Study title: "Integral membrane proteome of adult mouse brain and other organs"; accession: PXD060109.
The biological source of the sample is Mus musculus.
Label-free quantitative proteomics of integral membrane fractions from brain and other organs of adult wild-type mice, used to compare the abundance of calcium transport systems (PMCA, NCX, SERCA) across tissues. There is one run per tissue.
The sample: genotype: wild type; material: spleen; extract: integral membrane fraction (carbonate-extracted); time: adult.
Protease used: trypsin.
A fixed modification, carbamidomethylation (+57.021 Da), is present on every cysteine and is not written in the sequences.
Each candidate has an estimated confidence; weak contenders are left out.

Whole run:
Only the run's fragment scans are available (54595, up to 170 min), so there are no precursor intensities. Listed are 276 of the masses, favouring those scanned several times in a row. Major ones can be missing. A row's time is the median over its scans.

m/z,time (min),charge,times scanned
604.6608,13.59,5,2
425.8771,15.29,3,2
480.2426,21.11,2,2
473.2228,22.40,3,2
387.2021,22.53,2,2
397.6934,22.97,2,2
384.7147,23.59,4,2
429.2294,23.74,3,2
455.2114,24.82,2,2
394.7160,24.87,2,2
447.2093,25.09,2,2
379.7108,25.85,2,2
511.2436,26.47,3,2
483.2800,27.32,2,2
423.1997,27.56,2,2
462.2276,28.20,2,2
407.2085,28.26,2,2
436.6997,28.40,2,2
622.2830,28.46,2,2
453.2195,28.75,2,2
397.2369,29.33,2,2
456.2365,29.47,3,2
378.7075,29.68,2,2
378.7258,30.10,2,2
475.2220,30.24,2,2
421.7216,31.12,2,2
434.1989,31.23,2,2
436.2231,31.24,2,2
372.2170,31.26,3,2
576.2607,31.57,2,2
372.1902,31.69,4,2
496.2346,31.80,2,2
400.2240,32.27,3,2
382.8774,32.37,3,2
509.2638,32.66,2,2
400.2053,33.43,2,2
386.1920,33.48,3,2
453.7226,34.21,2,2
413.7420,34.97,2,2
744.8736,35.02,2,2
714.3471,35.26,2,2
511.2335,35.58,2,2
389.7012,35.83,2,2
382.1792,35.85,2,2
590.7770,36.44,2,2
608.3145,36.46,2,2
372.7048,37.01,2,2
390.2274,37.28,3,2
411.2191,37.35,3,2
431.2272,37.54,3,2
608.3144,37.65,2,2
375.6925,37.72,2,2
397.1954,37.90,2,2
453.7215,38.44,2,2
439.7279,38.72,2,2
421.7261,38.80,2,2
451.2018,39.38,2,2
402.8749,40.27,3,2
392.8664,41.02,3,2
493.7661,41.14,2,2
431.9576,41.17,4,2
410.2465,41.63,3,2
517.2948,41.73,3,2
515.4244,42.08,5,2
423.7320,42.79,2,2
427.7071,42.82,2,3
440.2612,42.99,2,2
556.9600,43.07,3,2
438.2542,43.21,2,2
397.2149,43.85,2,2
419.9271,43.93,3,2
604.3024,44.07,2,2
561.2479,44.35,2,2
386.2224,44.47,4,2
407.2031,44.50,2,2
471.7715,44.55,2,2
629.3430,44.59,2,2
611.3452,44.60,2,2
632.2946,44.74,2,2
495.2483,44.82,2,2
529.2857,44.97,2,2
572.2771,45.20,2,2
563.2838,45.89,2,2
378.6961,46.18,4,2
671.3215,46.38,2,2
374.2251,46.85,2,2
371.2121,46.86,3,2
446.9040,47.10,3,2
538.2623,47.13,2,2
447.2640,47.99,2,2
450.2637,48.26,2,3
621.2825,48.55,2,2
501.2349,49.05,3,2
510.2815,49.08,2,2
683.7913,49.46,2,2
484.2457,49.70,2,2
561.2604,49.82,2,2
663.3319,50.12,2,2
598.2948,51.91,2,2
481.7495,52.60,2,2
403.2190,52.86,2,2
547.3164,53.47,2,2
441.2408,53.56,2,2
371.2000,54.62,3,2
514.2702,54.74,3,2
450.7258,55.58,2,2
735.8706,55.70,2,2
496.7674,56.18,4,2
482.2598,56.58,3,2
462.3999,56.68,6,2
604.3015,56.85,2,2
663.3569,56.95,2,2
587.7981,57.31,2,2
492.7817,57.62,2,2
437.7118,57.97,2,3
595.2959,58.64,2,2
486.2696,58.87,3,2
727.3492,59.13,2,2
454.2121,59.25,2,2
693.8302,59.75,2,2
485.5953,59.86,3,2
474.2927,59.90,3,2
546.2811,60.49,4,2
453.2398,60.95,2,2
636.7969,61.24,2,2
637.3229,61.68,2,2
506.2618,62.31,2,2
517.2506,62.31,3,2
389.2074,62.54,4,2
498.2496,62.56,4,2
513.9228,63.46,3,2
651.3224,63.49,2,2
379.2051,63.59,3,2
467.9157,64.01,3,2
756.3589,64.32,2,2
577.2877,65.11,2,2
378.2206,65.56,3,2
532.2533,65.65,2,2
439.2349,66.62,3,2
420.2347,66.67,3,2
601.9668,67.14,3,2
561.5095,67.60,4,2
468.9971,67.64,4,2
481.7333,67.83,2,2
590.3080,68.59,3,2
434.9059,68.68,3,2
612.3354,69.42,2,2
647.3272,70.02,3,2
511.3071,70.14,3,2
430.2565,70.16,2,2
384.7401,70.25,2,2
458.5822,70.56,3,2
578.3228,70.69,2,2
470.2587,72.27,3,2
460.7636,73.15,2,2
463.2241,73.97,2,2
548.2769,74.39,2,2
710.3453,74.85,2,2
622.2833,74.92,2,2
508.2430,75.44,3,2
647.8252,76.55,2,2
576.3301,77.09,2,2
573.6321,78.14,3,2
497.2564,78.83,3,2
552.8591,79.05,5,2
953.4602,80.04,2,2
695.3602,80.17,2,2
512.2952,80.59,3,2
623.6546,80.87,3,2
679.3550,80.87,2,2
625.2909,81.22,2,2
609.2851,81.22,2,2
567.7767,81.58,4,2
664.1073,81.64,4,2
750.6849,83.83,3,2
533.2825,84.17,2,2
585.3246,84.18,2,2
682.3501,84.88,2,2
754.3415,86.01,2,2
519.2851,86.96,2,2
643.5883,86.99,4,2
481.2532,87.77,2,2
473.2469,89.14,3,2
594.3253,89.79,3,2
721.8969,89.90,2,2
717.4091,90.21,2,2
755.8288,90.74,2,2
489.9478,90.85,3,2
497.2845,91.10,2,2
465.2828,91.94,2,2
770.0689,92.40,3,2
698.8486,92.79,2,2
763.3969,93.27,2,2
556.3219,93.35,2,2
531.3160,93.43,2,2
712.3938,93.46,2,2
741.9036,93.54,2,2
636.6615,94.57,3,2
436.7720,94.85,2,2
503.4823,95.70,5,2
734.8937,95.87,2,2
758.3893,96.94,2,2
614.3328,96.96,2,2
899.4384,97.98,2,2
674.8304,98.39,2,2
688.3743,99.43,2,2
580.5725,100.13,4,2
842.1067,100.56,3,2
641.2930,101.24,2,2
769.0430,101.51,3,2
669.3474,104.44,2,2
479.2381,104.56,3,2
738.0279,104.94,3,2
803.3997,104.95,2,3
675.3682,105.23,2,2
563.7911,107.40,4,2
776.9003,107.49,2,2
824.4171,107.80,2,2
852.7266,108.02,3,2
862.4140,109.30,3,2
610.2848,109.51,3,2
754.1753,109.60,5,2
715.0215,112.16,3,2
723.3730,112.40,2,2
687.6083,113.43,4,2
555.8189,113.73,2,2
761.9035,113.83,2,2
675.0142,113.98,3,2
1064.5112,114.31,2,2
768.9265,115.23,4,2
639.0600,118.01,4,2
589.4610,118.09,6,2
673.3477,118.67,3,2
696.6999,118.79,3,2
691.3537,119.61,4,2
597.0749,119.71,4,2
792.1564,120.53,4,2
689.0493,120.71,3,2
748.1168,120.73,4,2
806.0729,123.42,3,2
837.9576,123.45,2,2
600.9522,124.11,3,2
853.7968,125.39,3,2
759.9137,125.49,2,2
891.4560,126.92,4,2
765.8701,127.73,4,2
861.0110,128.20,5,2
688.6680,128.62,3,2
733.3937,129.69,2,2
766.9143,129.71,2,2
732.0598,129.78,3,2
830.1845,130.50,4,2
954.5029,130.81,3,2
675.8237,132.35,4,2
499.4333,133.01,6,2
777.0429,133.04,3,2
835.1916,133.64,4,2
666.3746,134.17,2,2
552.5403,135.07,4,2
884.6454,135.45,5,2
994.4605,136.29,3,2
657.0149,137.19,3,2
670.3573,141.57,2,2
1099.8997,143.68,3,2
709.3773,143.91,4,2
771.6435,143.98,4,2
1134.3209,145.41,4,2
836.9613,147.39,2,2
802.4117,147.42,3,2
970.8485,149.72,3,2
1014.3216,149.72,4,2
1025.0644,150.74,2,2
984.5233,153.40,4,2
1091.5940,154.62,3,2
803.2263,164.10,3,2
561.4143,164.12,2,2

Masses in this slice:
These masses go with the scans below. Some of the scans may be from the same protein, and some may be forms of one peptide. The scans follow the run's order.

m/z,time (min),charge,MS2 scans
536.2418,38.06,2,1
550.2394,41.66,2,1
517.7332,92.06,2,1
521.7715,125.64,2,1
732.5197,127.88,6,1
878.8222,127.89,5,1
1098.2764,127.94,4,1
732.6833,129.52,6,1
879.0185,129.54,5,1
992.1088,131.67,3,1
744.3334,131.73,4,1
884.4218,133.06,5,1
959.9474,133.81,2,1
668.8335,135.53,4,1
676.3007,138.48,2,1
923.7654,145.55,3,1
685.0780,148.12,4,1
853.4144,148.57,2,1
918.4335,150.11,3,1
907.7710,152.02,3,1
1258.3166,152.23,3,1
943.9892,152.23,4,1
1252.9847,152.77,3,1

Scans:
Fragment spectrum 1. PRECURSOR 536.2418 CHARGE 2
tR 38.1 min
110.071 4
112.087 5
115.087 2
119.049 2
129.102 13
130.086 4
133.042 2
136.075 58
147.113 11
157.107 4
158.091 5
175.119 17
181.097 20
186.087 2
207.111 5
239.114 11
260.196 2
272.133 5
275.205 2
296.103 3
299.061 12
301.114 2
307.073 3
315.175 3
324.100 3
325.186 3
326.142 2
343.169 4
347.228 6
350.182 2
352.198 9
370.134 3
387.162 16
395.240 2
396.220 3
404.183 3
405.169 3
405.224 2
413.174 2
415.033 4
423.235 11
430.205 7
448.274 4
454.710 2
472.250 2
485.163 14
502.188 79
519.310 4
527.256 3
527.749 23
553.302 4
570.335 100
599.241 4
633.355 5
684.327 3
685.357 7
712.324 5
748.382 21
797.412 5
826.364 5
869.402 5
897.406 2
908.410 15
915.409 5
Putative peptide: YCDNATSLK (near certain, 99%)
Protein: NADPH oxidase 2 (Cybb, Q61093)
What each peak is: 136.075 imm(Y), 748.382 y7, 908.410 y8, 129.102 y1-18, 147.113 y1, 347.228 y3, 633.355 y6, 448.274 y4, 130.086 y1-17, 519.310 y5, 324.100 b2, 296.103 a2, 454.710 y8^2, 133.042 imm(C(cam)), 260.196 y2, 301.114 DNA internal

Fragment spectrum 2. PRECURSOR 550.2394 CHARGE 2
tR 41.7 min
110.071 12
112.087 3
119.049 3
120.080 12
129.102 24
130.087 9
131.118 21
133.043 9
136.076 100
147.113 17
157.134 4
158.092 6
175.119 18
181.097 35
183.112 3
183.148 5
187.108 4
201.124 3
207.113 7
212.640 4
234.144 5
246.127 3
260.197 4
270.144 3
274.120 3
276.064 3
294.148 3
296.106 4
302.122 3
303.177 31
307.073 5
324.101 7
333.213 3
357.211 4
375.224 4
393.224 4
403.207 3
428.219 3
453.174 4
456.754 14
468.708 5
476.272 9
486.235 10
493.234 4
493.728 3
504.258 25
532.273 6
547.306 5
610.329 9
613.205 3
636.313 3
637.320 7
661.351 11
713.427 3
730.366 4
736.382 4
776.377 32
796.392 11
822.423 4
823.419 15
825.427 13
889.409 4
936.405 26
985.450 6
Compared with scan 1, this peptide measures about 28.00 Da heavier. The peaks in common include that scan's b2, y1 and y2. Shifted by that mass: that scan's y3 to 375.224, y4 to 476.272, y5 to 547.306, y6 to 661.351, y7 to 776.377.
Putative peptide: YCDNATS(+27.99)LK (very likely, 90%)
Protein: NADPH oxidase 2 (Cybb, Q61093)
What each peak is: 136.076 imm(Y), 776.377 y7, 936.405 y8, 129.102 y1-18, 147.113 y1, 661.351 y6, 133.043 imm(C(cam)), 476.272 y4, 130.087 y1-17, 324.101 b2, 468.708 y8^2, 547.306 y5, 357.211 y3-18, 260.197 y2, 375.224 y3, 296.106 a2

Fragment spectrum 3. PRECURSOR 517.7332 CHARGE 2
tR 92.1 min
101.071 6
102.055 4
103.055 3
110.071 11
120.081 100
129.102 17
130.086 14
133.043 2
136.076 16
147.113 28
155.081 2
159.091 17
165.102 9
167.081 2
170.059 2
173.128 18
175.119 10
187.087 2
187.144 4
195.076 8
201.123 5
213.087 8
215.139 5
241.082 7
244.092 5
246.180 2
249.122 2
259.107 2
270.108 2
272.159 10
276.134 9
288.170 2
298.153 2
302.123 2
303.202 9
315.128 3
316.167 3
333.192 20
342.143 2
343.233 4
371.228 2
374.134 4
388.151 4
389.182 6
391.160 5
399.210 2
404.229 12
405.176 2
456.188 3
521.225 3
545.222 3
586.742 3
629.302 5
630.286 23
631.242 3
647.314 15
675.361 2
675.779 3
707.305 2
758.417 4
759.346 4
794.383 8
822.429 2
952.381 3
Putative peptide: (-17.03)-QEFQDAWK (near certain, 99%)
Protein: NADPH oxidase 2 (Cybb, Q61093)
What each peak is: 120.081 imm(F), 147.113 y1, 630.286 y5-17, 333.192 y2, 129.102 y1-18, 159.091 imm(W), 647.314 y5, 130.086 y1-17, 404.229 y3, 276.134 FQ internal, 213.087 a2, 794.383 y6, 241.082 b2, 101.071 imm(Q), 389.182 y6-17^2, 391.160 FQD internal, 629.302 y5-18, 244.092 QD internal, 388.151 b3, 102.055 imm(E), 316.167 y2-17, 315.128 QDA internal, 405.176 EFQ internal

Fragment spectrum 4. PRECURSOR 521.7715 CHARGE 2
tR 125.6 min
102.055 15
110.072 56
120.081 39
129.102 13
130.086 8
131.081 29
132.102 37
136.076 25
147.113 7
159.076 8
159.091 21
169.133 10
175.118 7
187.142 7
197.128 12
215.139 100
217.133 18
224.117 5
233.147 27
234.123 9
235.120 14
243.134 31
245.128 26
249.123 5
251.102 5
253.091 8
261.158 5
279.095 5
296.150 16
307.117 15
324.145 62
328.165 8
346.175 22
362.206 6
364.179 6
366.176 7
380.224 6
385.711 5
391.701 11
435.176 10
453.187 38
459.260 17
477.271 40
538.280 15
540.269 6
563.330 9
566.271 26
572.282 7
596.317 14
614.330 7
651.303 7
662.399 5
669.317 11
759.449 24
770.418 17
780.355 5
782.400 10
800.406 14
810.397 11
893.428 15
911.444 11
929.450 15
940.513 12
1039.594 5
Putative peptide: LEWHPFTL (near certain, 99%)
Protein: NADPH oxidase 2 (Cybb, Q61093) (or a close relative)
What each peak is: 215.139 a2, 324.145 WH internal, 110.072 imm(H), 477.271 y4, 120.081 imm(F), 453.187 EWH internal, 132.102 y1, 243.134 b2, 233.147 y2, 245.128 PF internal, 566.271 b4, 346.175 PFT internal, 159.091 imm(W), 217.133 PF-28 internal, 459.260 y4-18, 296.150 WH-28 internal, 929.450 y7, 102.055 imm(E), 893.428 b7-18, 538.280 a4, 235.120 HP internal, 800.406 y6, 596.317 y5-18, 810.397 b6, 391.701 y6-18^2, 911.444 b7, 782.400 y6-18, 435.176 EWH-18 internal, 328.165 PFT-18 internal, 614.330 y5, 362.206 y3-18, 249.123 FT internal

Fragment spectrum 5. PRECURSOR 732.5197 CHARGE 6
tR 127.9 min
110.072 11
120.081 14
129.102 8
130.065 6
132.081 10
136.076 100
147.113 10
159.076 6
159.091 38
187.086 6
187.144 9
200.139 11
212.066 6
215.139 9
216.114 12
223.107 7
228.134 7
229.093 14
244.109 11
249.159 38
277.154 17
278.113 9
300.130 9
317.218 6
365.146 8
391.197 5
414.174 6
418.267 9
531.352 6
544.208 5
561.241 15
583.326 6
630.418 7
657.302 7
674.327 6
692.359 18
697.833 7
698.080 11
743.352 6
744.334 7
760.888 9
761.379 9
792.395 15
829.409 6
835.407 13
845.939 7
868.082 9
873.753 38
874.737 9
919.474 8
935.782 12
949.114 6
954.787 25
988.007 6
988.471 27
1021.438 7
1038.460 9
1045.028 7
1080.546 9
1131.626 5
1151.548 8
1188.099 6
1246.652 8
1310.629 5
Putative peptide: NNANFLSYNIYLTGWDESQANHFAVHHDEEKDVITGLK (near certain, 99%)
Protein: NADPH oxidase 2 (Cybb, Q61093)
What each peak is: 136.076 imm(Y), 159.091 imm(W), 249.159 IY-28 internal, 873.753 y23^3, 988.471 y26^3, 954.787 y25^3, 692.359 y12^2, 277.154 IY internal, 561.241 b5, 792.395 y21^3, 229.093 b2, 120.081 imm(F), 835.407 y22^3, 935.782 y24^3, 216.114 GW-28 internal, 110.072 imm(H), 200.139 NI-28 internal, 244.109 GW internal, 147.113 y1, 300.130 b3, 760.888 y13^2, 215.139 LT internal, 278.113 YN internal, 1080.546 y19^2, 1038.460 b9, 187.144 LT-28 internal, 418.267 y4, 129.102 y1-18, 365.146 SYN internal, 1151.548 b10, 1246.652 y11, 919.474 y16^2, 744.334 b7-17, 1045.028 y18^2, 657.302 b6-17, 845.939 y15^2, 228.134 NI internal, 1021.438 b9-17, 630.418 y6, 674.327 b6, 159.076 TG internal, 317.218 y3, 414.174 b4, 1188.099 y21^2, 212.066 b2-17, 988.007 y17^2, 743.352 b7-18, 531.352 y5, 1131.626 y10, 391.197 YNI internal

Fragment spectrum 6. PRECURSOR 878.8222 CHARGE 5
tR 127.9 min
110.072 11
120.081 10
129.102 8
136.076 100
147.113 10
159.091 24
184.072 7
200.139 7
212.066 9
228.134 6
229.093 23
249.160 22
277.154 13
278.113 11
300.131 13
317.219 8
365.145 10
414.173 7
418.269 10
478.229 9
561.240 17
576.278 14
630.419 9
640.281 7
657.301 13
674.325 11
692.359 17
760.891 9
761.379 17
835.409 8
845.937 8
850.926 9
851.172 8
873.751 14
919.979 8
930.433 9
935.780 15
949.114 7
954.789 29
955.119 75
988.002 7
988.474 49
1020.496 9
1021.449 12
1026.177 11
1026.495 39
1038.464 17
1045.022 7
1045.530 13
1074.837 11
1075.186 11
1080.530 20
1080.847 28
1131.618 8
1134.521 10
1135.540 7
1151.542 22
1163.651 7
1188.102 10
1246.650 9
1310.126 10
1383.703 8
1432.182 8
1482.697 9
Same neutral mass as scan 5, in a different charge state and at about the same time. Shared peaks include scan 5's y18^2, y19^2, y21^2, y22^3, y23^3, y24^3, y25^3 and y26^3.
Putative peptide: NNANFLSYNIYLTGWDESQANHFAVHHDEEKDVITGLK (near certain, 99%)
Protein: NADPH oxidase 2 (Cybb, Q61093)
What each peak is: 136.076 imm(Y), 955.119 y25^3+i, 988.474 y26^3, 954.789 y25^3, 159.091 imm(W), 229.093 b2, 249.160 IY-28 internal, 1151.542 b10, 1080.530 y19^2, 692.359 y12^2, 561.240 b5, 1038.464 b9, 935.780 y24^3, 873.751 y23^3, 300.131 b3, 1045.530 y18^2+i, 657.301 b6-17, 277.154 IY internal, 1021.449 b9-17, 278.113 YN internal, 110.072 imm(H), 1026.177 y27^3, 674.325 b6, 1310.126 y23^2, 1188.102 y21^2, 418.269 y4, 1134.521 b10-17, 120.081 imm(F), 147.113 y1, 365.145 SYN internal, 478.229 LSYN internal, 760.891 y13^2, 212.066 b2-17, 1246.650 y11, 630.419 y6, 317.219 y3, 845.937 y15^2, 129.102 y1-18, 1131.618 y10, 835.409 y22^3, 1383.703 y12, 1045.022 y18^2, 414.173 b4, 200.139 NI-28 internal, 988.002 y17^2, 228.134 NI internal

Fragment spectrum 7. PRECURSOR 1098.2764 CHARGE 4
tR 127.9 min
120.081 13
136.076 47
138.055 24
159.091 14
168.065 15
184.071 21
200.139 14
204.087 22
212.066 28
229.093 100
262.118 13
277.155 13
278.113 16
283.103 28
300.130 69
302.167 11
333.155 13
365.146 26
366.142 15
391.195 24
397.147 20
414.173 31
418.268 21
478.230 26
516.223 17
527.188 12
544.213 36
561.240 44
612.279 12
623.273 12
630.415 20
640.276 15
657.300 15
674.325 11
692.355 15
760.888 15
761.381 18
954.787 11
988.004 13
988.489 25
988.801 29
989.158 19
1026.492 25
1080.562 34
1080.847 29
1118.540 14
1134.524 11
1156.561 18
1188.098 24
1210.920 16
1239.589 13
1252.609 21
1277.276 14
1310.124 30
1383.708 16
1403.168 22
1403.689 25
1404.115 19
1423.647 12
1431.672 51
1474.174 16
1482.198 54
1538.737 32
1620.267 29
Same neutral mass as scan 6, at another charge and at about the same time. The peaks in common include scan 6's y6, y12, y12^2, y13^2, y17^2, y21^2, y23^2 and y25^3.
Putative peptide: NNANFLSYNIYLTGWDESQANHFAVHHDEEKDVITGLK (near certain, 99%)
Protein: NADPH oxidase 2 (Cybb, Q61093)
What each peak is: 229.093 b2, 300.130 b3, 1482.198 y26^2, 1431.672 y25^2, 136.076 imm(Y), 561.240 b5, 544.213 b5-17, 1538.737 y27^2, 414.173 b4, 1310.124 y23^2, 1620.267 y28^2, 283.103 b3-17, 212.066 b2-17, 478.230 LSYN internal, 365.146 SYN internal, 391.195 YNI internal, 1188.098 y21^2, 1403.168 y24^2, 418.268 y4, 1252.609 y22^2, 397.147 b4-17, 630.415 y6, 278.113 YN internal, 1383.708 y12, 692.355 y12^2, 657.300 b6-17, 760.888 y13^2, 159.091 imm(W), 1277.276 y33^3, 277.155 IY internal, 262.118 NF internal, 988.004 y17^2, 1239.589 y32^3, 120.081 imm(F), 333.155 ANF internal, 1134.524 b10-17, 674.325 b6, 954.787 y25^3

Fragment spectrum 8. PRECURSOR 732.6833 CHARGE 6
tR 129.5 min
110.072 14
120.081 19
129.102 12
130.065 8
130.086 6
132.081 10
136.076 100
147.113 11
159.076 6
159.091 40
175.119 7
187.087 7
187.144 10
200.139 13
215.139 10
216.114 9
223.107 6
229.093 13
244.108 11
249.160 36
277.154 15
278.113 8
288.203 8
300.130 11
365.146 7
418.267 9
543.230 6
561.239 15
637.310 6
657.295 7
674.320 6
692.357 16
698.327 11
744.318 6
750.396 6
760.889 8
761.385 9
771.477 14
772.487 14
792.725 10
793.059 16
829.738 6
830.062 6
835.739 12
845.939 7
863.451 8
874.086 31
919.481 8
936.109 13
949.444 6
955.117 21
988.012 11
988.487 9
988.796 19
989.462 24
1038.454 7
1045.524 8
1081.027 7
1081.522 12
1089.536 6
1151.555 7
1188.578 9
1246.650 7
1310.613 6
Against scan 7, this peptide measures about 0.98 Da heavier. Shared peaks include that scan's b2, b3, b5, b6, y4, y12^2, y13^2 and y17^2. Shifted by that mass, divided by the ion's charge: scan 7's y21^2 to 1188.578, y23^2 to 1310.613, y25^3 to 955.117.
Putative peptide: NNANFLSYNIYLTGWDESQAN(+0.98)HFAVHHDEEKDVITGLK (very likely, 95%)
Protein: NADPH oxidase 2 (Cybb, Q61093)
What each peak is: 136.076 imm(Y), 159.091 imm(W), 249.160 IY-28 internal, 874.086 y23^3, 955.117 y25^3, 988.796 y26^3, 120.081 imm(F), 793.059 y21^3+i, 692.357 y12^2, 561.239 b5, 277.154 IY internal, 110.072 imm(H), 936.109 y24^3, 229.093 b2, 1081.522 y19^2+i, 835.739 y22^3, 129.102 y1-18, 988.012 y17^2, 147.113 y1, 244.108 GW internal, 300.130 b3, 792.725 y21^3, 215.139 LT internal, 187.144 LT-28 internal, 761.385 y13^2+i, 216.114 GW-28 internal, 418.267 y4, 1188.578 y21^2, 1045.524 y18^2, 278.113 YN internal, 919.481 y16^2, 760.889 y13^2, 365.146 SYN internal, 1151.555 b10, 1246.650 y11, 1081.027 y19^2, 1038.454 b9, 845.939 y15^2, 657.295 b6-17, 159.076 TG internal, 130.086 y1-17, 1310.613 y23^2, 674.320 b6, 744.318 b7-17, 543.230 b5-18

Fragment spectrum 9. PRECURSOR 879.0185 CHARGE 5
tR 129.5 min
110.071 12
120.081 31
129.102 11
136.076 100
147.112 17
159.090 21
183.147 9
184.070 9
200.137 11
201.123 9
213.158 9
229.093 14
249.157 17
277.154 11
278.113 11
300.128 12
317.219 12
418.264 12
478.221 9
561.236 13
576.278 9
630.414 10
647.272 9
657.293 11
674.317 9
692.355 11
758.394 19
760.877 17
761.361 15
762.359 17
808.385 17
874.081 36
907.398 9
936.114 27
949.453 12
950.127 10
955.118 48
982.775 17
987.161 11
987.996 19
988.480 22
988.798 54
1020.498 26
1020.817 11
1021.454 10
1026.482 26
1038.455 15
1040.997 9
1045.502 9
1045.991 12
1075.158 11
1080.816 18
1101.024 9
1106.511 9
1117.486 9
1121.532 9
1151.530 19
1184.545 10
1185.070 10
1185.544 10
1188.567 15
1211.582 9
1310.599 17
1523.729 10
The same neutral mass as scan 8, at another charge and at about the same time. Shared peaks include that scan's y17^2, y18^2, y21^2, y23^2, y23^3, y24^3, y25^3 and y26^3.
Putative peptide: NNANFLSYNIYLTGWDESQAN(+0.98)HFAVHHDEEKDVITGLK (very likely, 90%); alternatively NNANFLSYNIYLTGWDESQ(+0.98)ANHFAVHHDEEKDVITGLK (long shot, 5%)
Same sequence; the site is what is uncertain.
Protein: NADPH oxidase 2 (Cybb, Q61093)
What each peak is for the first candidate: 136.076 imm(Y), 988.798 y26^3, 955.118 y25^3, 874.081 y23^3, 120.081 imm(F), 936.114 y24^3, 1026.482 y27^3, 159.090 imm(W), 1151.530 b10, 987.996 y17^2, 1080.816 y28^3, 249.157 IY-28 internal, 760.877 y13^2, 1310.599 y23^2, 147.112 y1, 1188.567 y21^2, 761.361 b7, 1038.455 b9, 229.093 b2, 561.236 b5, 300.128 b3, 317.219 y3, 110.071 imm(H), 418.264 y4, 129.102 y1-18, 692.355 y12^2, 657.293 b6-17, 277.154 IY internal, 278.113 YN internal, 1021.454 b9-17, 630.414 y6, 213.158 VI internal, 1045.502 y18^2, 674.317 b6, 907.398 b8-17, 201.123 y4-17^2

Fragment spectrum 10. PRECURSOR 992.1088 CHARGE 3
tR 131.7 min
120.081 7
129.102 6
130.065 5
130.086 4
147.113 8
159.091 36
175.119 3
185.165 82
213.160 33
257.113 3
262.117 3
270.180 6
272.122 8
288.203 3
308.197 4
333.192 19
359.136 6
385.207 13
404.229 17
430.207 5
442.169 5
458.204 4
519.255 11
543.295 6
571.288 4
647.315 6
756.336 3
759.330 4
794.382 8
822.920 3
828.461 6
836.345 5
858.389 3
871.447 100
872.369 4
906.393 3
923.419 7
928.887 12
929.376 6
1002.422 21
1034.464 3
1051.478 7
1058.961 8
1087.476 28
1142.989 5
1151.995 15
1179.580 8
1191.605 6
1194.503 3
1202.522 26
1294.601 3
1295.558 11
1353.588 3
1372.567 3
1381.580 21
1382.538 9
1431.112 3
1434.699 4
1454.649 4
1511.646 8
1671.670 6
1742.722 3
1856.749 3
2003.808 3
Compared with scan 3, the neutral mass is about 1939.85 Da heavier. Shared peaks include that scan's y1, y2, y3, y5 and y6.
Putative peptide: IVGDWTEGLFNACGCDKQEFQDAWK (near certain, 99%)
Protein: NADPH oxidase 2 (Cybb, Q61093)
What each peak is: 185.165 a2, 159.091 imm(W), 213.160 b2, 1087.476 y18^2, 1202.522 y20^2, 1002.422 y16^2, 1381.580 y23^2, 333.192 y2, 404.229 y3, 1151.995 y19^2, 385.207 b4, 928.887 y15^2, 1295.558 y21^2, 519.255 y4, 1511.646 y12, 794.382 y6, 272.122 VGD internal, 1058.961 y17^2, 147.113 y1, 1179.580 y9, 120.081 imm(F), 923.419 y7, 1051.478 y8, 543.295 a5, 647.315 y5, 359.136 GDW internal, 270.180 b3, 1671.670 y13, 129.102 y1-18, 836.345 y13^2, 1142.989 y19-18^2, 571.288 b5, 1454.649 y11, 458.204 VGDW internal, 130.086 y1-17, 1856.749 y15, 756.336 y12^2, 858.389 b8, 1294.601 y10, 1431.112 y24^2, 1372.567 y23-18^2, 1034.464 y8-17, 906.393 y7-17, 262.117 FN internal, 1742.722 y14

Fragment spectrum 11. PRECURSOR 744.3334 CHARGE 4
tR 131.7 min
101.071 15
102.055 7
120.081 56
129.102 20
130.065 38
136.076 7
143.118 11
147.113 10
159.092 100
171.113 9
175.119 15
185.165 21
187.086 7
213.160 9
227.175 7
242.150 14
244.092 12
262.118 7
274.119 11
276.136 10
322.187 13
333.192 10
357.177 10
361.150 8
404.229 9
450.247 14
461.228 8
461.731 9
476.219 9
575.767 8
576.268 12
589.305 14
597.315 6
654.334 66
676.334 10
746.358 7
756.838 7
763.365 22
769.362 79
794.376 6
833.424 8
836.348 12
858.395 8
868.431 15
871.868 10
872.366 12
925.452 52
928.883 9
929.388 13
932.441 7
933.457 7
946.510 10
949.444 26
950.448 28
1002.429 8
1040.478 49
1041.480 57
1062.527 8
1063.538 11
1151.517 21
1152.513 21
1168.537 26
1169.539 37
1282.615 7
Same neutral mass as scan 10, at another charge and at about the same time. Recurring here: scan 10's b8, y1, y2, y3, y6, y13^2, y15^2 and y16^2.
Putative peptide: IVGDWTEGLFNACGCDKQEFQDAWK (very likely, 90%)
Protein: NADPH oxidase 2 (Cybb, Q61093)
What each peak is: 159.092 imm(W), 654.334 b6-18, 120.081 imm(F), 185.165 a2, 129.102 y1-18, 101.071 imm(Q), 929.388 y15^2+i, 836.348 y13^2, 872.366 y14^2+i, 147.113 y1, 333.192 y2, 871.868 y14^2, 404.229 y3, 213.160 b2, 928.883 y15^2, 858.395 b8, 1002.429 y16^2, 102.055 imm(E), 794.376 y6

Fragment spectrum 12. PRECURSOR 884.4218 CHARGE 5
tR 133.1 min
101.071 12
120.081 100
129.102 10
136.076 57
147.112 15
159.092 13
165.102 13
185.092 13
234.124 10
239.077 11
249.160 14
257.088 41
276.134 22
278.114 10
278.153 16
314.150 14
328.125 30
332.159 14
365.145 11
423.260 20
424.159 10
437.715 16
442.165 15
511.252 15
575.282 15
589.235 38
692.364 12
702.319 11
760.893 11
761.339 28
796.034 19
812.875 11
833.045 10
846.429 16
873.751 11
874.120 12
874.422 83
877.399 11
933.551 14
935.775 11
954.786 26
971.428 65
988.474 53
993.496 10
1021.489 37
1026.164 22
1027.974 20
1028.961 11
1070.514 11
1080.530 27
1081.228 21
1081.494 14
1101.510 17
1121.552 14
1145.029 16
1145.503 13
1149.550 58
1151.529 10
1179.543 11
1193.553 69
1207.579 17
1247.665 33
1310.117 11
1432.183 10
Putative peptide: (+27.99)-NNANFLSYNIYLTGWDESQANHFAVHHDEEKDVITGLK (toss-up, 40%)
Protein: NADPH oxidase 2 (Cybb, Q61093), if the peptide is right
What each peak is: 120.081 imm(F), 136.076 imm(Y), 988.474 y26^3, 257.088 b2, 589.235 b5, 328.125 b3, 1080.530 y19^2, 954.786 y25^3, 1026.164 y27^3, 511.252 FLSY internal, 147.112 y1, 442.165 b4, 159.092 imm(W), 101.071 imm(Q), 692.364 y12^2, 239.077 b2-18, 1179.543 b10, 873.751 y23^3, 760.893 y13^2, 365.145 SYN internal, 702.319 b6, 1310.117 y23^2, 935.775 y24^3, 424.159 b4-18, 129.102 y1-18

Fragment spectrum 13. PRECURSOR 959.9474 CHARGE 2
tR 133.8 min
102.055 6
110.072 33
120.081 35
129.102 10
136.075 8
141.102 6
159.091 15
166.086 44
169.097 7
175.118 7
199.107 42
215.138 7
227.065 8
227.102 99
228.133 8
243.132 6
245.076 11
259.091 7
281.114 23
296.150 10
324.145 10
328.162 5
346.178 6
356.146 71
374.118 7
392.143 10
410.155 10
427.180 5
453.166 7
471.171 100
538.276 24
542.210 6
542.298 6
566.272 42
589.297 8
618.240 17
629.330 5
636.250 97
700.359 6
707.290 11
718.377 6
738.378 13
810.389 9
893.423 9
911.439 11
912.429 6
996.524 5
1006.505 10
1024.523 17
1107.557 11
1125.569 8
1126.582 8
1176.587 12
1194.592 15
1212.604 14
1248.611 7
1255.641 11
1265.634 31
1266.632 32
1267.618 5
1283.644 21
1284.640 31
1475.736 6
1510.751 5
Relative to scan 4, this peptide measures about 876.35 Da heavier. Shared peaks include that scan's b2, b4, b6 and b7.
Putative peptide: LEWHPFTLTSAPEEDF (near certain, 99%)
Protein: NADPH oxidase 2 (Cybb, Q61093)
What each peak is: 471.171 PEED internal, 227.102 PE internal, 636.250 y5, 356.146 PEE internal, 166.086 y1, 566.272 b4, 199.107 PE-28 internal, 120.081 imm(F), 110.072 imm(H), 1266.632 b11-18+i, 1284.640 b11+i, 1265.634 b11-18, 538.276 a4, 281.114 y2, 1283.644 b11, 1024.523 b8, 618.240 y5-18, 1194.592 b10-18, 159.091 imm(W), 1212.604 b10, 245.076 ED internal, 1107.557 b9-18, 707.290 y6, 1255.641 a11, 911.439 b7, 410.155 y3, 296.150 WH-28 internal, 1006.505 b8-18, 392.143 y3-18, 324.145 WH internal, 810.389 b6, 893.423 b7-18, 1126.582 b9+i, 227.065 ED-18 internal, 1125.569 b9, 215.138 a2, 374.118 EED internal, 169.097 AP internal, 259.091 EE internal, 102.055 imm(E), 346.178 PFT internal, 243.132 b2, 141.102 AP-28 internal, 996.524 a8, 328.162 PFT-18 internal, 427.180 APEE internal

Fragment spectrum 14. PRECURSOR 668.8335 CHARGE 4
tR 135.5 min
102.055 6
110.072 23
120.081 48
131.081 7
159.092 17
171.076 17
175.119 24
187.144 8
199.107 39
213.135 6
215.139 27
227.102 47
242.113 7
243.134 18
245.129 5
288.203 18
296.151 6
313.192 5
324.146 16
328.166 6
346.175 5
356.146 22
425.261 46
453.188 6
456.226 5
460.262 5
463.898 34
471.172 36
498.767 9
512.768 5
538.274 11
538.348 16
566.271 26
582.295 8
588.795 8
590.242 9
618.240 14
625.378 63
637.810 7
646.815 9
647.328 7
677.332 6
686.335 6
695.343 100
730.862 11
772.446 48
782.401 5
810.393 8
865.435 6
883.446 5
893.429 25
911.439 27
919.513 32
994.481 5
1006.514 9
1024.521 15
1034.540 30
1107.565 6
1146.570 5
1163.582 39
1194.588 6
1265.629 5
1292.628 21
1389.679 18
Compared with scan 13, the neutral mass is about 753.42 Da heavier. Recurring here: that scan's b2, b4, b6, b7 and b8. Moved by the same mass: scan 13's y1 to 919.513 (y7 here), y2 to 1034.540 (y8 here), y3 to 1163.582 (y9 here), y5 to 1389.679 (y11 here).
Putative peptide: LEWHPFTLTSAPEEDFFSIHIR (near certain, 99%)
Protein: NADPH oxidase 2 (Cybb, Q61093)
What each peak is: 695.343 y11^2, 625.378 y5, 772.446 y6, 120.081 imm(F), 227.102 PE internal, 425.261 y3, 199.107 PE-28 internal, 1163.582 y9, 471.172 PEED internal, 463.898 y11^3, 919.513 y7, 1034.540 y8, 215.139 a2, 911.439 b7, 566.271 b4, 893.429 b7-18, 175.119 y1, 110.072 imm(H), 356.146 PEE internal, 1292.628 y10, 243.134 b2, 1389.679 y11, 288.203 y2, 159.092 imm(W), 324.146 WH internal, 538.348 y4, 1024.521 b8, 618.240 PEEDF internal, 730.862 y12^2, 538.274 a4, 1006.514 b8-18, 646.815 y10^2, 810.393 b6, 582.295 y9^2, 637.810 y10-18^2, 296.151 WH-28 internal, 1194.588 b10-18, 453.188 EWH internal, 686.335 y11-18^2, 1107.565 b9-18, 328.166 PFT-18 internal, 102.055 imm(E), 213.135 y3^2, 346.175 PFT internal, 1265.629 b11-18, 512.768 b8^2, 883.446 a7, 245.129 PF internal, 456.226 b7^2, 460.262 y7^2, 782.401 a6, 313.192 y5^2

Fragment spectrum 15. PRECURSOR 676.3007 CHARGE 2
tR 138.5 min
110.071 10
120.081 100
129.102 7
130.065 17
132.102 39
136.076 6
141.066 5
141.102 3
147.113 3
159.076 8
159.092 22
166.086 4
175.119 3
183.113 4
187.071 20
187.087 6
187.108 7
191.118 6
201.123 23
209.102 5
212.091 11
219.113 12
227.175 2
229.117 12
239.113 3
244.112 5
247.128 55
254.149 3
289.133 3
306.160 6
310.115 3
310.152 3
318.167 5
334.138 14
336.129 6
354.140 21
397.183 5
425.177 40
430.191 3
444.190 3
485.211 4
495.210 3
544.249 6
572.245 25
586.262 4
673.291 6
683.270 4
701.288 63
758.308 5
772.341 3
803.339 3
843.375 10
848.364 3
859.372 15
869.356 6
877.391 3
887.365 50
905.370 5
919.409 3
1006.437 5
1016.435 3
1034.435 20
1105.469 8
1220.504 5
Putative peptide: DTHAFEWFADL (near certain, 99%)
Protein: NADPH oxidase 2 (Cybb, Q61093)
What each peak is: 120.081 imm(F), 701.288 b6, 247.128 y2, 887.365 b7, 425.177 b4, 132.102 y1, 572.245 b5, 159.092 imm(W), 354.140 b3, 1034.435 b8, 187.071 AD internal, 859.372 a7, 334.138 FAD internal, 219.113 AF internal, 229.117 y2-18, 110.071 imm(H), 159.076 AD-28 internal, 1105.469 b9, 869.356 b7-18, 336.129 b3-18, 191.118 AF-28 internal, 544.249 a5, 673.291 a6, 209.102 HA internal, 1220.504 b10, 1006.437 a8, 318.167 y3, 397.183 a4, 485.211 HAFE internal, 310.152 THA internal, 444.190 b7^2, 239.113 TH internal

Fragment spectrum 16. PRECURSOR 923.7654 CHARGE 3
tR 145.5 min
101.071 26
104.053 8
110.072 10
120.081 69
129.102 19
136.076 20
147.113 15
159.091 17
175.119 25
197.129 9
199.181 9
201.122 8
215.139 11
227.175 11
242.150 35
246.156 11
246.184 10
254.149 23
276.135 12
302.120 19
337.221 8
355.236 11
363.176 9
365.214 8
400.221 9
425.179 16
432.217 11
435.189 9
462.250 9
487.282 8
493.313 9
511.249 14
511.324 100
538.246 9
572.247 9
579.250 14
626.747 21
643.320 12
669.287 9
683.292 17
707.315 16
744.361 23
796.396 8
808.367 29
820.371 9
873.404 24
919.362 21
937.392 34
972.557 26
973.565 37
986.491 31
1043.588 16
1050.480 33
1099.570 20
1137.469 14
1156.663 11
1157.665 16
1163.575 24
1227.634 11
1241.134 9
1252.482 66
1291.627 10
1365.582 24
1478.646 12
Putative peptide: DTHAFEW(+31.99)FADLLQLLETQM(+15.99)QER (very likely, 85%)
Protein: NADPH oxidase 2 (Cybb, Q61093)
What each peak is: 120.081 imm(F), 1252.482 b10, 242.150 LQ internal, 937.392 y7, 1050.480 y8, 986.491 y8-64, 808.367 y6, 101.071 imm(Q), 175.119 y1, 1365.582 b11, 873.404 y7-64, 1163.575 y9, 744.361 y6-64, 919.362 b7, 626.747 b10^2, 1099.570 y9-64, 683.292 b11^2, 159.091 imm(W), 707.315 y5, 425.179 b4, 579.250 y4, 1137.469 b9, 1478.646 b12, 643.320 y5-64, 1227.634 y10-64, 355.236 LLQ internal, 432.217 y3, 227.175 LL internal, 1291.627 y10, 110.072 imm(H), 572.247 b5, 199.181 LL-28 internal, 104.053 imm(M)

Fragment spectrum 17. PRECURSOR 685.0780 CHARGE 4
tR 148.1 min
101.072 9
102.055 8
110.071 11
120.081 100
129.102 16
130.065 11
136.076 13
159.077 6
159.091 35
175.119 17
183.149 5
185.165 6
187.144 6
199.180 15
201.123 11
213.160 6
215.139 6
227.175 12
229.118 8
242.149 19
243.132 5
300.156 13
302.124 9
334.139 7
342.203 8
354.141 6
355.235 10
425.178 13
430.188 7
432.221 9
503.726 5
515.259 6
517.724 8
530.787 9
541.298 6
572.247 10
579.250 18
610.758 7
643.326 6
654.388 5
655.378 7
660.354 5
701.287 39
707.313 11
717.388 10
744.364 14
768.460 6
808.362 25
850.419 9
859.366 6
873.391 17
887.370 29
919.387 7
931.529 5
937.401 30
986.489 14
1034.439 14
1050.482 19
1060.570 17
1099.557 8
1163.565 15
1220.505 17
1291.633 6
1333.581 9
Against scan 16, this peptide measures about 31.99 Da lighter. The peaks in common include that scan's y3, y4, y5, y6, y7, y8, y9 and y10. Shifted by that mass, divided by the ion's charge: scan 16's b7 to 887.370, b10 to 1220.505, b10^2 to 610.758, b11 to 1333.581.
Putative peptide: DTHAFEWFADLLQLLETQM(+15.99)QER (near certain, 99%)
Protein: NADPH oxidase 2 (Cybb, Q61093)
What each peak is: 120.081 imm(F), 701.287 b6, 159.091 imm(W), 937.401 y7, 887.370 b7, 808.362 y6, 1050.482 y8, 242.149 LQ internal, 579.250 y4, 175.119 y1, 1220.505 b10, 1163.565 y9, 199.180 LL-28 internal, 986.489 y8-64, 744.364 y6-64, 1034.439 b8, 425.178 b4, 300.156 ADL internal, 227.175 LL internal, 201.123 DL-28 internal, 707.313 y5, 110.071 imm(H), 355.235 LLQ internal, 572.247 b5, 432.221 y3, 101.072 imm(Q), 1333.581 b11, 102.055 imm(E), 342.203 DLL internal, 517.724 b8^2, 229.118 DL internal, 610.758 b10^2, 919.387 y7-18, 334.139 FAD internal, 354.141 b3, 515.259 y4-64, 215.139 LE-28 internal, 1291.633 y10, 243.132 LE internal

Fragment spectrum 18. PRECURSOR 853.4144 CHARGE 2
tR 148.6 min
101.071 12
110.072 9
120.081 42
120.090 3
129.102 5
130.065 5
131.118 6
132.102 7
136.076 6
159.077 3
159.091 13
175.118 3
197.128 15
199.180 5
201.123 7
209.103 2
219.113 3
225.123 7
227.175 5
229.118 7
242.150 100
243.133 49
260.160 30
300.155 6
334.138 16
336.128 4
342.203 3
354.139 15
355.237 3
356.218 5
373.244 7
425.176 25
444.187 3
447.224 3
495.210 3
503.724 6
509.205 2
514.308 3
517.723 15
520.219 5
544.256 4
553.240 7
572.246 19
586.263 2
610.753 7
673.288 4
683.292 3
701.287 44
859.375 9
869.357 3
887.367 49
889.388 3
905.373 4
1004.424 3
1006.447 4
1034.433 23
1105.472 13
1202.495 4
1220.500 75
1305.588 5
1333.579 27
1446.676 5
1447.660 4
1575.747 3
Against scan 15, the neutral mass is about 354.23 Da heavier. Shared peaks include scan 15's b5, b6, b7, b7^2, b8, b9, b10 and y1.
Putative peptide: DTHAFEWFADLLQL (near certain, 99%)
Protein: NADPH oxidase 2 (Cybb, Q61093)
What each peak is: 242.150 y2-18, 1220.500 b10, 243.133 y2-17, 887.367 b7, 701.287 b6, 120.081 imm(F), 260.160 y2, 1333.579 b11, 425.176 b4, 1034.433 b8, 572.246 b5, 334.138 FAD internal, 354.139 b3, 517.723 b8^2, 1105.472 b9, 159.091 imm(W), 101.071 imm(Q), 110.072 imm(H), 859.375 a7, 132.102 y1, 201.123 DL-28 internal, 553.240 b9^2, 229.118 DL internal, 373.244 y3, 610.753 b10^2, 300.155 ADL internal, 227.175 LL internal, 356.218 y3-17, 520.219 WFAD internal, 1305.588 a11, 199.180 LL-28 internal, 1446.676 b12, 1202.495 b10-18, 1006.447 a8, 336.128 b3-18, 673.288 a6, 219.113 AF internal, 444.187 b7^2, 869.357 b7-18, 342.203 DLL internal, 447.224 FADL internal, 209.103 HA internal

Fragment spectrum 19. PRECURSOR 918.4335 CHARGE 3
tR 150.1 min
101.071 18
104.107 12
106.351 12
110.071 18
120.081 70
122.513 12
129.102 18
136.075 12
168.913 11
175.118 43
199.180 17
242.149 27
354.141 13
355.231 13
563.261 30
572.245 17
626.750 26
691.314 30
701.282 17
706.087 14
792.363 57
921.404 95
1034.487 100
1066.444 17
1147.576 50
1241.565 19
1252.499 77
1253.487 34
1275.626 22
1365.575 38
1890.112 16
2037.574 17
Against scan 16, this peptide measures about 16.00 Da lighter. The peaks in common include that scan's b5, b10, b10^2, b11 and y1. Moved by the same mass: that scan's y4 to 563.261, y5 to 691.314, y6 to 792.363, y7 to 921.404, y8 to 1034.487.
Putative peptide: DTHAFEW(+31.99)FADLLQLLETQMQER (very likely, 85%)
Protein: NADPH oxidase 2 (Cybb, Q61093)
What each peak is: 1034.487 y8, 921.404 y7, 1252.499 b10, 120.081 imm(F), 792.363 y6, 1147.576 y9, 175.118 y1, 1365.575 b11, 563.261 y4, 691.314 y5, 242.149 LQ internal, 626.750 b10^2, 1275.626 y10, 101.071 imm(Q), 110.071 imm(H), 701.282 b6, 572.245 b5, 1066.444 b8, 354.141 b3, 355.231 LLQ internal

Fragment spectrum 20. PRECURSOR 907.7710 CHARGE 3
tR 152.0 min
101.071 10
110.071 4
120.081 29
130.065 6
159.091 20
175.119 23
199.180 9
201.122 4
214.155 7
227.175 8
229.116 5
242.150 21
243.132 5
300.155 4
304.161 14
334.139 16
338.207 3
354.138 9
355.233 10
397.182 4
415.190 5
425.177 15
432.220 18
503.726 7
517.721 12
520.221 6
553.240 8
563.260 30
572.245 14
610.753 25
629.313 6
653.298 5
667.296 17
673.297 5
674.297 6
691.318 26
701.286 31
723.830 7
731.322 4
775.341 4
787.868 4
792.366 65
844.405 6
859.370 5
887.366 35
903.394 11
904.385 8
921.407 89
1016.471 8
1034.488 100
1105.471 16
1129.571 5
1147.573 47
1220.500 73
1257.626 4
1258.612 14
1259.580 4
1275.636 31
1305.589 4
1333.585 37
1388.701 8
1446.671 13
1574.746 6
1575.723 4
Relative to scan 17, this peptide measures about 15.99 Da lighter. Shared peaks include that scan's b6, b7, b8^2, b10, b10^2, b11, y1 and y3. Shifted by that mass: scan 17's y4 to 563.260, y5 to 691.318, y6 to 792.366, y7 to 921.407, y8 to 1034.488.
Putative peptide: DTHAFEWFADLLQLLETQMQER (near certain, 99%)
Protein: NADPH oxidase 2 (Cybb, Q61093)
What each peak is: 1034.488 y8, 921.407 y7, 1220.500 b10, 792.366 y6, 1147.573 y9, 1333.585 b11, 887.366 b7, 1275.636 y10, 701.286 b6, 563.260 y4, 120.081 imm(F), 691.318 y5, 610.753 b10^2, 175.119 y1, 242.150 LQ internal, 159.091 imm(W), 432.220 y3, 667.296 b11^2, 1105.471 b9, 334.139 FAD internal, 425.177 b4, 304.161 y2, 1258.612 y10-17, 572.245 b5, 1446.671 b12, 517.721 b8^2, 903.394 y7-18, 101.071 imm(Q), 355.233 LLQ internal, 199.180 LL-28 internal, 354.138 b3, 227.175 LL internal, 553.240 b9^2, 904.385 y7-17, 214.155 LQ-28 internal, 723.830 b12^2, 674.297 y5-17, 629.313 y10-18^2, 520.221 WFAD internal, 844.405 b14^2, 1129.571 y9-18, 243.132 LE internal, 229.116 DL internal, 673.297 a6, 859.370 a7, 415.190 y3-17, 1257.626 y10-18, 775.341 y6-17, 110.071 imm(H), 397.182 a4, 300.155 ADL internal, 787.868 b13^2, 1305.589 a11, 201.122 DL-28 internal

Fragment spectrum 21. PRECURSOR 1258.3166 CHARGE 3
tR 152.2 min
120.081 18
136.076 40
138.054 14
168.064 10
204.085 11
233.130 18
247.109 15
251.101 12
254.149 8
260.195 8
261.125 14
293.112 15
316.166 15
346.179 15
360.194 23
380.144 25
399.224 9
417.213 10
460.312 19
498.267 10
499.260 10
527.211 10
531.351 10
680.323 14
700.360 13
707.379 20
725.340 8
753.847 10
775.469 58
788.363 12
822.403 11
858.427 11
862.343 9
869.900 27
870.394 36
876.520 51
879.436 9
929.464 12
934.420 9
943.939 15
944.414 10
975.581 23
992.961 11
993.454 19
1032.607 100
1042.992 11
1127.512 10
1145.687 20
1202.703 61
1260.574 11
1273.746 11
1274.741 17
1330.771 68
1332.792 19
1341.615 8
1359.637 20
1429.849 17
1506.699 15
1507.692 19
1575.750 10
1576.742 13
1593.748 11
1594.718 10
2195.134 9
Putative peptide: IAVDGPFGTASEDVFSYEVVM(+15.99)LVGAGIGVTPFASILK (near certain, 99%)
Protein: NADPH oxidase 2 (Cybb, Q61093)
What each peak is: 1032.607 y10, 1330.771 y14, 1202.703 y12, 775.469 y7, 876.520 y8, 136.076 imm(Y), 380.144 SYE internal, 360.194 VM(+15.99)L internal, 975.581 y9, 1359.637 b14, 1145.687 y11, 460.312 y4, 1507.692 b15+i, 120.081 imm(F), 233.130 M(+15.99)L-28 internal, 1429.849 y15, 316.166 PFA internal, 346.179 VVM(+15.99) internal, 1506.699 b15, 247.109 VM(+15.99) internal, 293.112 YE internal, 261.125 M(+15.99)L internal, 1576.742 b16-18+i, 700.360 b7, 929.464 b10, 251.101 SY internal, 858.427 b9, 1593.748 b16, 1260.574 b13, 1273.746 y13, 527.211 FSYE internal, 531.351 y5, 417.213 M(+15.99)LVG internal, 1575.750 b16-18, 399.224 b4, 260.195 y2, 1341.615 b14-18

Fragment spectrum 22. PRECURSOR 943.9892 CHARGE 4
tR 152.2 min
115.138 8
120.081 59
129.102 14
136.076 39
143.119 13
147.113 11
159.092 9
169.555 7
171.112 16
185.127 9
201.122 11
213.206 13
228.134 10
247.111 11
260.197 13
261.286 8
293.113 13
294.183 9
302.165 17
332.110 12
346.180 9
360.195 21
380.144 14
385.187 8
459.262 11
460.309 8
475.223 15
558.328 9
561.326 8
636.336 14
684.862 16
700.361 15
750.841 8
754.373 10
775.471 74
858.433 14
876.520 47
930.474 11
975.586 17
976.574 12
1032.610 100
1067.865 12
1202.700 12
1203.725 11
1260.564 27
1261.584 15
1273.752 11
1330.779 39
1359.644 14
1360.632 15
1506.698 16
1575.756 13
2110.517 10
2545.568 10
Same neutral mass as scan 21, in a different charge state and at about the same time. Recurring here: that scan's y4, y7, y8, y9, y10, y12, y13 and y14.
Putative peptide: IAVDGPFGTASEDVFSYEVVM(+15.99)LVGAGIGVTPFASILK (very likely, 90%)
Protein: NADPH oxidase 2 (Cybb, Q61093)
What each peak is: 1032.610 y10, 775.471 y7, 120.081 imm(F), 876.520 y8, 136.076 imm(Y), 1330.779 y14, 1260.564 b13, 360.195 VM(+15.99)L internal, 975.586 y9, 171.112 AV internal, 1506.698 b15, 475.223 EVVM(+15.99) internal, 700.361 b7, 858.433 b9, 1359.644 b14, 129.102 y1-18, 380.144 SYE internal, 293.113 YE internal, 260.197 y2, 143.119 AV-28 internal, 332.110 SED internal, 1202.700 y12, 459.262 VVM(+15.99)L internal, 247.111 VM(+15.99) internal, 201.122 VT internal, 1273.752 y13, 147.113 y1, 228.134 VGA internal, 185.127 b2, 346.180 VVM(+15.99) internal, 460.309 y4

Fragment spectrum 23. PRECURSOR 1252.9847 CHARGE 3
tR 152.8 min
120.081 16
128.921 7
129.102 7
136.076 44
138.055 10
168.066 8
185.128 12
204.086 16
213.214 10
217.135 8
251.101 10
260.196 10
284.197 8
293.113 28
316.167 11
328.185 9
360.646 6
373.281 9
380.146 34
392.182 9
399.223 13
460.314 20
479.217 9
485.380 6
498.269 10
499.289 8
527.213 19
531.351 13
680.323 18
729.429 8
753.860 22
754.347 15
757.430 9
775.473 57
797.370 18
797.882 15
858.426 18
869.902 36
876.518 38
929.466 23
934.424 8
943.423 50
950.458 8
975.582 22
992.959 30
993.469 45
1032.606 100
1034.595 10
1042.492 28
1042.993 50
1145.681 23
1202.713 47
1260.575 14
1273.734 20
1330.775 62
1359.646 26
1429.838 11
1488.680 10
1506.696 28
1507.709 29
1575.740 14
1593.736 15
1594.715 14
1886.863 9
Compared with scan 22, this peptide measures about 16.00 Da lighter. Shared peaks include that scan's y4, y7, y8, y9, y10, y12, y13 and y14.
Putative peptide: IAVDGPFGTASEDVFSYEVVMLVGAGIGVTPFASILK (near certain, 99%)
Protein: NADPH oxidase 2 (Cybb, Q61093)
What each peak is: 1032.606 y10, 1330.775 y14, 775.473 y7, 1202.713 y12, 136.076 imm(Y), 876.518 y8, 380.146 SYE internal, 1507.709 b15+i, 1506.696 b15, 293.113 YE internal, 1359.646 b14, 929.466 b10, 1145.681 y11, 975.582 y9, 1273.734 y13, 460.314 y4, 527.213 FSYE internal, 858.426 b9, 120.081 imm(F), 1593.736 b16, 1260.575 b13, 1575.740 b16-18, 531.351 y5, 399.223 b4, 185.128 b2, 1429.838 y15, 316.167 PFA internal, 251.101 SY internal, 260.196 y2, 1488.680 b15-18, 328.185 EVV internal, 373.281 y3, 392.182 YEV internal, 284.197 b3, 129.102 y1-18

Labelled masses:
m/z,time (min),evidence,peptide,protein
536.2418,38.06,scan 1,YCDNATSLK,Cybb
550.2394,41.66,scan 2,YCDNATS(+27.99)LK,Cybb
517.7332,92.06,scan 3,(-17.03)-QEFQDAWK,Cybb
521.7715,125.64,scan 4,LEWHPFTL,Cybb (or a close relative)
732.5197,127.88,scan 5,NNANFLSYNIYLTGWDESQANHFAVHHDEEKDVITGLK,Cybb
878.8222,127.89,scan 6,NNANFLSYNIYLTGWDESQANHFAVHHDEEKDVITGLK,Cybb
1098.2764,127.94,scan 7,NNANFLSYNIYLTGWDESQANHFAVHHDEEKDVITGLK,Cybb
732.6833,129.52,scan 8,NNANFLSYNIYLTGWDESQAN(+0.98)HFAVHHDEEKDVITGLK,Cybb
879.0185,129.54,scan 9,NNANFLSYNIYLTGWDESQAN(+0.98)HFAVHHDEEKDVITGLK (site uncertain),Cybb
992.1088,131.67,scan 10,IVGDWTEGLFNACGCDKQEFQDAWK,Cybb
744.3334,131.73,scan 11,IVGDWTEGLFNACGCDKQEFQDAWK,Cybb
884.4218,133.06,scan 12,(+27.99)-NNANFLSYNIYLTGWDESQANHFAVHHDEEKDVITGLK (only a guess),"Cybb, if the peptide is right"
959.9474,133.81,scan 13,LEWHPFTLTSAPEEDF,Cybb
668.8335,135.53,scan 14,LEWHPFTLTSAPEEDFFSIHIR,Cybb
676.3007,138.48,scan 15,DTHAFEWFADL,Cybb
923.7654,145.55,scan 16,DTHAFEW(+31.99)FADLLQLLETQM(+15.99)QER,Cybb
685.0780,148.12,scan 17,DTHAFEWFADLLQLLETQM(+15.99)QER,Cybb
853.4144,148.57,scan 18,DTHAFEWFADLLQL,Cybb
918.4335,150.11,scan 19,DTHAFEW(+31.99)FADLLQLLETQMQER,Cybb
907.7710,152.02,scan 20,DTHAFEWFADLLQLLETQMQER,Cybb
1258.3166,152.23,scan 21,IAVDGPFGTASEDVFSYEVVM(+15.99)LVGAGIGVTPFASILK,Cybb
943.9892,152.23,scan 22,IAVDGPFGTASEDVFSYEVVM(+15.99)LVGAGIGVTPFASILK,Cybb
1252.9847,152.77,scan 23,IAVDGPFGTASEDVFSYEVVMLVGAGIGVTPFASILK,Cybb

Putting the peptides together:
- Scans 1, 2, 3, 4, 5, 6, 7, 8, 9, 10, 11, 13, 14, 15, 16, 17, 18, 19, 20, 21, 22 and 23: 11 peptides of NADPH oxidase 2 (Cybb, Q61093). These scans cover residues 335-381, 385-421, 427-435 and 447-506 of its 570 residues. 1 of the peptides could also come from a close relative. Scan 12 may belong here too.